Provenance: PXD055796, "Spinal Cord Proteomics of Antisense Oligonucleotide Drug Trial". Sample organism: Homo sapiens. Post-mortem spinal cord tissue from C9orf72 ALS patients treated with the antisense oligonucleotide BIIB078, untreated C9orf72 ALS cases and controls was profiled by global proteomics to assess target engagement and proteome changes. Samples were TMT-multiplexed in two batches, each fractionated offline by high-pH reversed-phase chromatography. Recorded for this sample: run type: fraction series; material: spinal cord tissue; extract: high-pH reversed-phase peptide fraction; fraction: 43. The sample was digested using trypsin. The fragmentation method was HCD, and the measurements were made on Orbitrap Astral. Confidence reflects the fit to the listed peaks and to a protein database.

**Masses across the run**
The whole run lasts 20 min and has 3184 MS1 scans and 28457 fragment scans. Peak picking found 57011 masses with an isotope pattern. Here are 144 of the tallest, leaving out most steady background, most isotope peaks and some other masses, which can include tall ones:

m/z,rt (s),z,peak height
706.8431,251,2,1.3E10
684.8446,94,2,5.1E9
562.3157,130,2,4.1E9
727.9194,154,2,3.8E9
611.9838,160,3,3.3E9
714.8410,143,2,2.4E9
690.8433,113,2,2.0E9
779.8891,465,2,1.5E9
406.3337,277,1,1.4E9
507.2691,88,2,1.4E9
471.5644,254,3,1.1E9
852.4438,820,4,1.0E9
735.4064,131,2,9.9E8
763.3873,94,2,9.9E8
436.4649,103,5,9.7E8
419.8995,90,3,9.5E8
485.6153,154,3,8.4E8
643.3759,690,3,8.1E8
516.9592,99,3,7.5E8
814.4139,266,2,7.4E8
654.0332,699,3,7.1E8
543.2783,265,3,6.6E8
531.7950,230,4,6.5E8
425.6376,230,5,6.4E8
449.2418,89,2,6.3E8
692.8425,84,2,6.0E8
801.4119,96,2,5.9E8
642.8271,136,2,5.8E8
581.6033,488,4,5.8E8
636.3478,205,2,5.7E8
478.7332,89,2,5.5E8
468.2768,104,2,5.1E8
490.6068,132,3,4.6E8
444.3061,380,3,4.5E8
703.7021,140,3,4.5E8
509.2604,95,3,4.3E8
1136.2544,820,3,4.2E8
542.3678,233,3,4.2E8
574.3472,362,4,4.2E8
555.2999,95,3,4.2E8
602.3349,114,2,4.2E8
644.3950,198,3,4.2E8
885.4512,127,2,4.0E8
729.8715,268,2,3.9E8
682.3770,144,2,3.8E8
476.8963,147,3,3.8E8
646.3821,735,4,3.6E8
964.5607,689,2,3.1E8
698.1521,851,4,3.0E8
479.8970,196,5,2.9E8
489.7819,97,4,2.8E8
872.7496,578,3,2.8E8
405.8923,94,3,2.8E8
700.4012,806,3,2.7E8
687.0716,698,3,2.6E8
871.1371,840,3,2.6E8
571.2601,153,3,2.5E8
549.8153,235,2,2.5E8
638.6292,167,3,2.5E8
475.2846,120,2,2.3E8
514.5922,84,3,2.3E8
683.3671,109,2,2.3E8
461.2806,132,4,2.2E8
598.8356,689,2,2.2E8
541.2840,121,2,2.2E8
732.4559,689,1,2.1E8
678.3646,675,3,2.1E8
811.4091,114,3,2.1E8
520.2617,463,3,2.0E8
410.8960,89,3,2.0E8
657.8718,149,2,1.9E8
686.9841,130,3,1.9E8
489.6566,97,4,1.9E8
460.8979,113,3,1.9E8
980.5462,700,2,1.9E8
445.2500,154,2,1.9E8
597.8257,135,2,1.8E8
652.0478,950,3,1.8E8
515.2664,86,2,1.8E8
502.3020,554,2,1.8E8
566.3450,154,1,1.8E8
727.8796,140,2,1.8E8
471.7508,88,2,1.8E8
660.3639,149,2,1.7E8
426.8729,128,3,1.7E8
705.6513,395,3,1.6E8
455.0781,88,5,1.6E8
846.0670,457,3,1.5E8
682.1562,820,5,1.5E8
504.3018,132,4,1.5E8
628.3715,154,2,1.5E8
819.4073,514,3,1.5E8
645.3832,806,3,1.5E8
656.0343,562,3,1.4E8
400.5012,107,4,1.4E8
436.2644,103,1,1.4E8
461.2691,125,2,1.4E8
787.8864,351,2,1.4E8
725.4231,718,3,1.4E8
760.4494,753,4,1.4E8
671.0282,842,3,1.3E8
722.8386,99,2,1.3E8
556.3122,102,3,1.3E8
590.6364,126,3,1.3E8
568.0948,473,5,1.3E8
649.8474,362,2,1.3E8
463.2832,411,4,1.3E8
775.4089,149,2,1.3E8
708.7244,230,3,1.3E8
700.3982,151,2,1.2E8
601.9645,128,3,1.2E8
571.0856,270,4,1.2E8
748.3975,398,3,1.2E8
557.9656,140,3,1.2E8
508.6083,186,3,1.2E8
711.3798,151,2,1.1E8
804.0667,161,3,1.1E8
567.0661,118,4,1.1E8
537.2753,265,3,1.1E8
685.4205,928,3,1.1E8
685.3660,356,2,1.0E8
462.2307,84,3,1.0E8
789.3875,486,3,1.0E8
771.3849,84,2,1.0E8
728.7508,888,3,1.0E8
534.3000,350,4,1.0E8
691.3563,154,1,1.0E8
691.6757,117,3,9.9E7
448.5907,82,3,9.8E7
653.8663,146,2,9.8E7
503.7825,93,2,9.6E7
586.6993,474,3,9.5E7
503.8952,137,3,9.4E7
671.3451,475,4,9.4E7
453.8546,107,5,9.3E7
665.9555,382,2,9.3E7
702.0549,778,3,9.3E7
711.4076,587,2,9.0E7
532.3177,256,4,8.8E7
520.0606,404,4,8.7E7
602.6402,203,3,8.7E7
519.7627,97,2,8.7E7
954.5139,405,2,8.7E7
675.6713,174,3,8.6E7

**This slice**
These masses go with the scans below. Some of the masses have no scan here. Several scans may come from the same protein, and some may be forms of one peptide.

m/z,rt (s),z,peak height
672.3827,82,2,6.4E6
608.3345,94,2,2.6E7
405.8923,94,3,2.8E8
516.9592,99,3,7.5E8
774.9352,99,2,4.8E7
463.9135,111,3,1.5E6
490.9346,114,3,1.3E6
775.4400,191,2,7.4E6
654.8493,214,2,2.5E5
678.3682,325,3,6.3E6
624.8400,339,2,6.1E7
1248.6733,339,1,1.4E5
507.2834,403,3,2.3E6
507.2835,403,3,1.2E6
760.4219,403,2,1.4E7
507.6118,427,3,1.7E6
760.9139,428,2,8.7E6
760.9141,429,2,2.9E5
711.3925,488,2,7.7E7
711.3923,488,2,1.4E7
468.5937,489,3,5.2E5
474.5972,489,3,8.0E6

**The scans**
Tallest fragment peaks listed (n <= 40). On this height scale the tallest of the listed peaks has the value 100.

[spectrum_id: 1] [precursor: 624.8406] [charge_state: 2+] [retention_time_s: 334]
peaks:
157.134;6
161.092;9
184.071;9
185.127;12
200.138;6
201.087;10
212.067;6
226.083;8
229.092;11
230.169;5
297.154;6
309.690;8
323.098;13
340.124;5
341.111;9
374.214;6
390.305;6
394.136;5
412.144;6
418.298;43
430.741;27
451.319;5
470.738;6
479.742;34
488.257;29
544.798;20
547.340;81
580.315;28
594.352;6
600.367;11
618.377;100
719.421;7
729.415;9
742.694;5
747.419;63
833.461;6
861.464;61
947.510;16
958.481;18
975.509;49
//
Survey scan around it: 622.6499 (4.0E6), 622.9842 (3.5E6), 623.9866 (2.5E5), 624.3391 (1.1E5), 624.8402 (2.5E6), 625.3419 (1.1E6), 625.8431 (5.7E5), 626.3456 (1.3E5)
Ions assigned: int. LA-CO = 157.134; y2 = 161.092; int. LA = 185.127; int. EA = 201.087; int. NN = 229.092; a1 = 390.305; b1 = 418.298; b2 = 547.340; b3-H2O = 600.367; b3 = 618.377; a4 = 719.421; b4-H2O = 729.415; b4 = 747.419; b5 = 861.464; a6 = 947.510; b6-NH3 = 958.481; b6 = 975.509
Possible identities: {"(tmtpro)-LEAENNLAA": "very strong, 99%"}
Source protein: Glial fibrillary acidic protein (GFAP, P14136)

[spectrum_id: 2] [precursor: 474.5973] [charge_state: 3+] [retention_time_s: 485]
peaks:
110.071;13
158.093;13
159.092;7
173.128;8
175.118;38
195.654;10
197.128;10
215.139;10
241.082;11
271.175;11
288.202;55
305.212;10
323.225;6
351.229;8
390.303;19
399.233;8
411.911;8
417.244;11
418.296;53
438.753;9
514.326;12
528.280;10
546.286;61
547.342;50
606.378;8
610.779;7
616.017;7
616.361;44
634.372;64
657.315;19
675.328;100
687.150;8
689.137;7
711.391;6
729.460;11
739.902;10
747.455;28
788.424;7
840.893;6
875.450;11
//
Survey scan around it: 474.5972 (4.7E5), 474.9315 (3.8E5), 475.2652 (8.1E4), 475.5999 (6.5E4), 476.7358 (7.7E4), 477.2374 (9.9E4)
Ions assigned: y1-NH3 = 158.093; y1 = 175.118; y2-NH3 = 271.175; y2 = 288.202; whole tag = 305.212; a1 = 390.303; y3-H2O = 399.233; y3 = 417.244; b1 = 418.296; y4-H2O = 528.280; y4 = 546.286; b2 = 547.342; a3 = 606.378; b3-H2O = 616.361; b3 = 634.372; y5-H2O = 657.315; y5 = 675.328; parent++ = 711.391; b4 = 747.455; y7 = 875.450
Possible identities: {"(tmtpro)-IESLEEEIR": "very strong, 99%"}
Source protein: Glial fibrillary acidic protein (GFAP, P14136)

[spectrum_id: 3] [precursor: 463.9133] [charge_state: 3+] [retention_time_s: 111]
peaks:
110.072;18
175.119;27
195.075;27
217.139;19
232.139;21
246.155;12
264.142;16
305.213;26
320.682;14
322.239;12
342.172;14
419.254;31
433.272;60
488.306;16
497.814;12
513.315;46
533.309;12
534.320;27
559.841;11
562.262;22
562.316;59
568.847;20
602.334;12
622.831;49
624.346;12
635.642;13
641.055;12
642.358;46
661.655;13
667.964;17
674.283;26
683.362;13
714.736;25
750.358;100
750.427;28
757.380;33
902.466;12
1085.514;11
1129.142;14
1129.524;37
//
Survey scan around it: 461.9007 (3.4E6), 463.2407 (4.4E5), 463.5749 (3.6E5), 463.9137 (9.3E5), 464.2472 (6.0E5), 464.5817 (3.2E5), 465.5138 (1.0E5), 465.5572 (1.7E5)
Ions assigned: y1 = 175.119; y2 = 246.155; whole tag = 305.213; b1 = 433.272; y5 = 513.315; a2 = 534.320; b2 = 562.316; y6-H2O = 624.346; y6 = 642.358; y7 = 757.380
Possible identities: {"(tmtpro)-QEADEAT(-h2o)LAR": "strong, 85%", "none of these": "very weak, 15%"}
Source protein: Glial fibrillary acidic protein (GFAP, P14136)

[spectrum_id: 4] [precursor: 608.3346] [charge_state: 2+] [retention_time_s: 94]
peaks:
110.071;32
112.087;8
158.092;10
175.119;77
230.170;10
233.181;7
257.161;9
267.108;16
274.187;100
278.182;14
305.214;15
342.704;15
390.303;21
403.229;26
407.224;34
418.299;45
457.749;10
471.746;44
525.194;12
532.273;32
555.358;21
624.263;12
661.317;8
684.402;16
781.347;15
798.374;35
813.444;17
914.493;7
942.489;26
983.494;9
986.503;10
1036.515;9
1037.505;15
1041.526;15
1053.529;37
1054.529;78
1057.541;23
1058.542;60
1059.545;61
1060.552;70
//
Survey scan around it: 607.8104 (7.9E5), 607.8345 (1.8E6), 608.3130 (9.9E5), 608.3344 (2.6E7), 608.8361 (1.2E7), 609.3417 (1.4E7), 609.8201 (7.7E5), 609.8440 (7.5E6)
Ions assigned: immonium H = 110.071; immonium R-NH3 = 112.087; y1-NH3 = 158.092; y1 = 175.119; y2-NH3 = 257.161; int. HE = 267.108; y2 = 274.187; whole tag = 305.214; a1 = 390.303; y3 = 403.229; b4++ = 407.224; b1 = 418.299; b5++ = 471.746; int. HEEE = 525.194; y4 = 532.273; b2 = 555.358; y5 = 661.317; b3 = 684.402; y6-NH3 = 781.347; y6 = 798.374; b4 = 813.444; a5 = 914.493; b5 = 942.489
Possible identities: {"(tmtpro)-IHEEEVR": "very strong, 98%"}
Source protein: Glial fibrillary acidic protein (GFAP, P14136)

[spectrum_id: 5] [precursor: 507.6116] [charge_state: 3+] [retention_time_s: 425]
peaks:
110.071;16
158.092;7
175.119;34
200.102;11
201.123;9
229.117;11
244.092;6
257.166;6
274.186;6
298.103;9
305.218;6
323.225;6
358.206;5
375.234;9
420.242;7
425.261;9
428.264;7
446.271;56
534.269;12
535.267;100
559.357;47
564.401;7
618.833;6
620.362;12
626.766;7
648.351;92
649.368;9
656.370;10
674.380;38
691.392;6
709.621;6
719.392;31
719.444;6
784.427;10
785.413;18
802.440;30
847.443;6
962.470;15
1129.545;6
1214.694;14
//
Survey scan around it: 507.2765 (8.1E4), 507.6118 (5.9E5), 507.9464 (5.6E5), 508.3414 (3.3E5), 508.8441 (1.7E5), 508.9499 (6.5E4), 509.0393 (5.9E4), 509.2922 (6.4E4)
Ions assigned: y1-NH3 = 158.092; y1 = 175.119; int. AQ = 200.102; int. TV = 201.123; int. N(deam)L = 229.117; int. QD = 244.092; y2 = 274.186; y3-NH3 = 358.206; y3 = 375.234; b1 = 420.242; y4-H2O = 428.264; y4 = 446.271; b2 = 535.267; y5 = 559.357; a3 = 620.362; b3 = 648.351; y6-H2O = 656.370; y6 = 674.380; a4 = 691.392; b4 = 719.392; y7-H2O = 784.427; y7-NH3 = 785.413; y7 = 802.440; b5 = 847.443; b6 = 962.470
Possible identities: {"(tmtpro)-DN(deam)LAQDLATVR": "very strong, 99%"}
Source protein: Glial fibrillary acidic protein (GFAP, P14136)

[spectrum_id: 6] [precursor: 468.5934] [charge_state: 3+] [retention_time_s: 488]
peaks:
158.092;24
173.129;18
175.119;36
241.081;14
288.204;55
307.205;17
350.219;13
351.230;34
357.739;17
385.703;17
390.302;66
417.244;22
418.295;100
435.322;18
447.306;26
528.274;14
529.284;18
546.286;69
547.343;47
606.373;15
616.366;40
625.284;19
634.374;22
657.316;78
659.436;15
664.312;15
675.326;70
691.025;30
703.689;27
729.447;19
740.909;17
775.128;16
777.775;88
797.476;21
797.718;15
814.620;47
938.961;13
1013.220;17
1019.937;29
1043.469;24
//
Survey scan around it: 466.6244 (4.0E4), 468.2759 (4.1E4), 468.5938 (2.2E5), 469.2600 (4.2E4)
Against scan 2, the neutral mass is about 18.01 Da lighter. Shared peaks include scan 2's b1, b2, y1, y2, y3, y4 and y5. Shifted by that mass: scan 2's b3 to 616.366, b4 to 729.447.
Ions assigned: y1-NH3 = 158.092; y1 = 175.119; y2 = 288.204; y6-H2O++ = 385.703; a1 = 390.302; y3 = 417.244; b1 = 418.295; y4-H2O = 528.274; y4 = 546.286; b2 = 547.343; b3 = 616.366; y5-H2O = 657.316; y5 = 675.326; b4 = 729.447
Possible identities: {"(tmtpro)-IES(-h2o)LEEEIR": "moderate, 70%", "(tmtpro)-IESLE(-h2o)EEIR": "very weak, 10%", "none of these": "very weak, 20%"}
Localization is not certain.
Source protein: Glial fibrillary acidic protein (GFAP, P14136), if the peptide is right

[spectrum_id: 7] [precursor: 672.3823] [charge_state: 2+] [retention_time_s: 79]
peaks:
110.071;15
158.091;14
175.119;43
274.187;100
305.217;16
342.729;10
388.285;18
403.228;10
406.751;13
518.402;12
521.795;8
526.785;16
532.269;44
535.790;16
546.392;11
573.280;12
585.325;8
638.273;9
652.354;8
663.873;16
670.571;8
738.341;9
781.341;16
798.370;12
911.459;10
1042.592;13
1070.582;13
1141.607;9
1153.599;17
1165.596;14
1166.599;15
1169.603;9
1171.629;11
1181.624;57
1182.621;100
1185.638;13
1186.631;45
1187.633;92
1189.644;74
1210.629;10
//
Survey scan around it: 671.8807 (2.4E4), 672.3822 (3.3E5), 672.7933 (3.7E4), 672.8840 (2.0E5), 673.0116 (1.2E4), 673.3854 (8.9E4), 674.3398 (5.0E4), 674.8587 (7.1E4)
Against scan 4, the neutral mass is about 128.10 Da heavier. The peaks in common include that scan's y1, y2, y3, y4 and y6. Moved by the same mass, divided by the ion's charge: that scan's b1 to 546.392 (b2 here), b5 to 1070.582 (b6 here), b5++ to 535.790 (b6++ here).
Ions assigned: immonium H = 110.071; y1-NH3 = 158.091; y1 = 175.119; y2 = 274.187; whole tag = 305.217; y3 = 403.228; b4++ = 406.751; a2 = 518.402; b6-H2O++ = 526.785; y4 = 532.269; b6++ = 535.790; b2 = 546.392; b7++ = 585.325; parent-NH3++ = 663.873; y6-NH3 = 781.341; y6 = 798.370; y7 = 911.459; b6 = 1070.582
Possible identities: {"(tmtpro)-KIHEEEVR": "moderate, 80%", "none of these": "very weak, 20%"}
Source protein: Glial fibrillary acidic protein (GFAP, P14136), if the peptide is right

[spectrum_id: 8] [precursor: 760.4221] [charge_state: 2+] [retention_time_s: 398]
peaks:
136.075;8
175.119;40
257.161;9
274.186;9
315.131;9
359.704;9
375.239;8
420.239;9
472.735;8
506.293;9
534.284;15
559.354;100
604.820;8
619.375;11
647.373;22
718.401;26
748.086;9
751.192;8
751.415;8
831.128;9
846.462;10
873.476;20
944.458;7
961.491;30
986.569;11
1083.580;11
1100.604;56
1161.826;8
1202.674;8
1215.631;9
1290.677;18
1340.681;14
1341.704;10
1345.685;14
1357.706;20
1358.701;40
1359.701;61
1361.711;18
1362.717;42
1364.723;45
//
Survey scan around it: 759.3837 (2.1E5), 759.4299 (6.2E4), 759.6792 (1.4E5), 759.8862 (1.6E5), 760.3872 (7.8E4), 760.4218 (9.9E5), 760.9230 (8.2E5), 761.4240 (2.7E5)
Against scan 5, this peptide measures about 0.98 Da lighter. Recurring here: that scan's b1, y1, y2, y3 and y5. Shifted by that mass: scan 5's b2 to 534.284, b3 to 647.373, b4 to 718.401, b5 to 846.462, b6 to 961.491.
Ions assigned: y1 = 175.119; y2-NH3 = 257.161; y2 = 274.186; int. AQD = 315.131; y3 = 375.239; b1 = 420.239; a2 = 506.293; b2 = 534.284; y5 = 559.354; a3 = 619.375; b3 = 647.373; b4 = 718.401; parent-H2O++ = 751.415; b5 = 846.462; y8 = 873.476; b6-NH3 = 944.458; b6 = 961.491; y9 = 986.569; y10-NH3 = 1083.580; y10 = 1100.604
Possible identities: {"(tmtpro)-DNLAQDLATVR": "very strong, 99%"}
Source protein: Glial fibrillary acidic protein (GFAP, P14136)

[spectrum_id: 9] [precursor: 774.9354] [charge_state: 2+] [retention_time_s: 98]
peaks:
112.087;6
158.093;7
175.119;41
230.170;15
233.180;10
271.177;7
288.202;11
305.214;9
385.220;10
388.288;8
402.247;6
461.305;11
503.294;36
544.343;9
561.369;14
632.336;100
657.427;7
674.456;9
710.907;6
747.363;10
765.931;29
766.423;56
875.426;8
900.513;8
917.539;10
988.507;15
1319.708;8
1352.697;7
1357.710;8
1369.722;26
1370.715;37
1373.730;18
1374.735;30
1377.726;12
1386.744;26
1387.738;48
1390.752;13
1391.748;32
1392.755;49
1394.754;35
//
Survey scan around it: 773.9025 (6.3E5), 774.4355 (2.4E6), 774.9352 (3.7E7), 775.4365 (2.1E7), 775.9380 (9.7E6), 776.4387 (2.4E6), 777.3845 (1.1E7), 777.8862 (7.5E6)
Ions assigned: immonium R-NH3 = 112.087; y1-NH3 = 158.093; y1 = 175.119; y2-NH3 = 271.177; y2 = 288.202; whole tag = 305.214; y3-NH3 = 385.220; y3 = 402.247; y4 = 503.294; b2-NH3 = 544.343; b2 = 561.369; y5 = 632.336; b3-NH3 = 657.427; b3 = 674.456; y9++ = 710.907; y6 = 747.363; parent-H2O++ = 765.931; parent-NH3++ = 766.423; y7 = 875.426; b5-NH3 = 900.513; b5 = 917.539; y8 = 988.507
Possible identities: {"QK(tmtpro)LQDETNLR": "very strong, 99%"}
Source protein: Glial fibrillary acidic protein (GFAP, P14136)

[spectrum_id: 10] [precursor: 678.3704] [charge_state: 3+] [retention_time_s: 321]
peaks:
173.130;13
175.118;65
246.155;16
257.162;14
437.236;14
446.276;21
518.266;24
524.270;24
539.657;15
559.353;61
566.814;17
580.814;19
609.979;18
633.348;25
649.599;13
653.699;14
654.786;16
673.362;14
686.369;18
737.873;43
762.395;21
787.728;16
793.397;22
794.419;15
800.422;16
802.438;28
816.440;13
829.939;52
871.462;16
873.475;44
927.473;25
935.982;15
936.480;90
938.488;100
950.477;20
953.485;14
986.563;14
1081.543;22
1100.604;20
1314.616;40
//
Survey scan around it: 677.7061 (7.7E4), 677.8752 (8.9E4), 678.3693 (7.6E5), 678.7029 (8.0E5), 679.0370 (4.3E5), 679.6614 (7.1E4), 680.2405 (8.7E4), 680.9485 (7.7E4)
Compared with scan 8, this peptide measures about 513.26 Da heavier. Recurring here: scan 8's y1, y5, y8, y9 and y10.
Ions assigned: y1 = 175.118; y2-NH3 = 257.162; y8++ = 437.236; y4 = 446.276; b6++ = 524.270; y5 = 559.353; b7++ = 580.814; y12++ = 686.369; b10++ = 737.873; b11++ = 794.419; y14++ = 800.422; y7 = 802.438; b12++ = 829.939; b13-H2O++ = 871.462; y8 = 873.475; y9 = 986.563; y10 = 1100.604
Possible identities: {"(tmtpro)-EVERDNLAQDLATVR": "very strong, 99%"}
Source protein: Glial fibrillary acidic protein (GFAP, P14136)

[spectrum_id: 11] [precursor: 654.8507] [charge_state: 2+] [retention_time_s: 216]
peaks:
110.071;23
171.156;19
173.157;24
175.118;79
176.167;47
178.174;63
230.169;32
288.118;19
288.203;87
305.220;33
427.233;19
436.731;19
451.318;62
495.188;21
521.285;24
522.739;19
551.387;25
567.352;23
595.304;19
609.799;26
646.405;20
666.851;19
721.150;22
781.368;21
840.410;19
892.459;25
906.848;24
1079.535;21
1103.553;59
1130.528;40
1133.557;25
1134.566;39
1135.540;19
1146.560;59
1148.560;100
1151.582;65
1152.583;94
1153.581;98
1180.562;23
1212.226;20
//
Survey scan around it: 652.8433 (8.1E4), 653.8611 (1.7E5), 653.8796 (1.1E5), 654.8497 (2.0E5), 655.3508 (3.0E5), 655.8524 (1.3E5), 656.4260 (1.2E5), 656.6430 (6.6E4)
Against scan 2, the neutral mass is about 113.08 Da lighter. Shared peaks include scan 2's y1 and y2. Moved by the same mass: that scan's b3 to 521.285 (b2 here).
Ions assigned: y1 = 175.118; y2 = 288.203; b2 = 521.285; b5 = 892.459; b7 = 1134.566
Possible identities: {"(tmtpro)-ESLEEEIR": "strong, 95%"}
Source protein: Glial fibrillary acidic protein (GFAP, P14136) (or a close relative)

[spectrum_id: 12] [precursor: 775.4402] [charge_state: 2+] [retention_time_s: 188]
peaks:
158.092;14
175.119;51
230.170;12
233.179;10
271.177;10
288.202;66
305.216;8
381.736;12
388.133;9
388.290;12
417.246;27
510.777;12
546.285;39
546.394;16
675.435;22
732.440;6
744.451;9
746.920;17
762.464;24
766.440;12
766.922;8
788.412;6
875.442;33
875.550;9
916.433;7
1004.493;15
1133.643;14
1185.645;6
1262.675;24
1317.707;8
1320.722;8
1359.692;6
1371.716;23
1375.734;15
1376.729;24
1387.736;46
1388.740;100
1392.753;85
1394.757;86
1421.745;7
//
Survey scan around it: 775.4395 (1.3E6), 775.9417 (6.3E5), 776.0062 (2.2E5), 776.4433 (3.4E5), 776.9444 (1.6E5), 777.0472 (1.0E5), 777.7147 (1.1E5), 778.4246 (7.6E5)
Compared with scan 2, the neutral mass is about 128.10 Da heavier. Recurring here: that scan's y1, y2, y3, y4 and y7. Moved by the same mass: that scan's b1 to 546.394 (b2 here), b2 to 675.435 (b3 here), b3 to 762.464 (b4 here), b4 to 875.550 (b5 here).
Ions assigned: y1-NH3 = 158.092; y1 = 175.119; y2-NH3 = 271.177; y2 = 288.202; whole tag = 305.216; int. EEE = 388.133; y3 = 417.246; y4 = 546.285; b2 = 546.394; b3 = 675.435; b4-H2O = 744.451; b4 = 762.464; parent-H2O++ = 766.440; parent-NH3++ = 766.922; y6 = 788.412; y7 = 875.442; b5 = 875.550; y8 = 1004.493; b7 = 1133.643; b8 = 1262.675
Possible identities: {"(tmtpro)-KIESLEEEIR": "moderate, 80%", "K(tmtpro)IESLEEEIR": "very weak, 15%"}
Localization is not certain.
Source protein: Glial fibrillary acidic protein (GFAP, P14136)

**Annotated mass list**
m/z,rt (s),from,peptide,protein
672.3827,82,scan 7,(tmtpro)-KIHEEEVR (uncertain),"GFAP, if the peptide is right"
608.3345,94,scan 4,(tmtpro)-IHEEEVR,GFAP
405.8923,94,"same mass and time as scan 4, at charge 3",(tmtpro)-IHEEEVR,GFAP
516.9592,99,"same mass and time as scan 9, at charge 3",QK(tmtpro)LQDETNLR,GFAP
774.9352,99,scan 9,QK(tmtpro)LQDETNLR,GFAP
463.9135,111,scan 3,(tmtpro)-QEADEAT(-h2o)LAR,GFAP
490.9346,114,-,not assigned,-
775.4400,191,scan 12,(tmtpro)-KIESLEEEIR (site uncertain),GFAP
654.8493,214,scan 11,(tmtpro)-ESLEEEIR,GFAP (or a close relative)
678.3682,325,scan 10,(tmtpro)-EVERDNLAQDLATVR,GFAP
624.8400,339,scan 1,(tmtpro)-LEAENNLAA,GFAP
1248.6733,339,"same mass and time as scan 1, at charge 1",(tmtpro)-LEAENNLAA,GFAP
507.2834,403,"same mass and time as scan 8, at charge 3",(tmtpro)-DNLAQDLATVR,GFAP
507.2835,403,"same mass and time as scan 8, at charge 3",(tmtpro)-DNLAQDLATVR,GFAP
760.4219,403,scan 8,(tmtpro)-DNLAQDLATVR,GFAP
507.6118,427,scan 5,(tmtpro)-DN(deam)LAQDLATVR,GFAP
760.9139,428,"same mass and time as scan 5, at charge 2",(tmtpro)-DN(deam)LAQDLATVR,GFAP
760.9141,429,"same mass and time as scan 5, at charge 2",(tmtpro)-DN(deam)LAQDLATVR,GFAP
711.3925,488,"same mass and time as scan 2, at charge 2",(tmtpro)-IESLEEEIR,GFAP
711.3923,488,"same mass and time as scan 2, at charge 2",(tmtpro)-IESLEEEIR,GFAP
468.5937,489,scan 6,(tmtpro)-IES(-h2o)LEEEIR (uncertain),"GFAP, if the peptide is right"
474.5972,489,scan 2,(tmtpro)-IESLEEEIR,GFAP

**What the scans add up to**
- Scans 1, 2, 3, 4, 5, 8, 9, 10, 11 and 12: 9 peptides of Glial fibrillary acidic protein (GFAP, P14136). These scans cover residues 138-171, 174-183, 189-198 and 203-209 of its 432 residues. 1 of the peptides could also come from a close relative. Scans 6 and 7 may belong here too.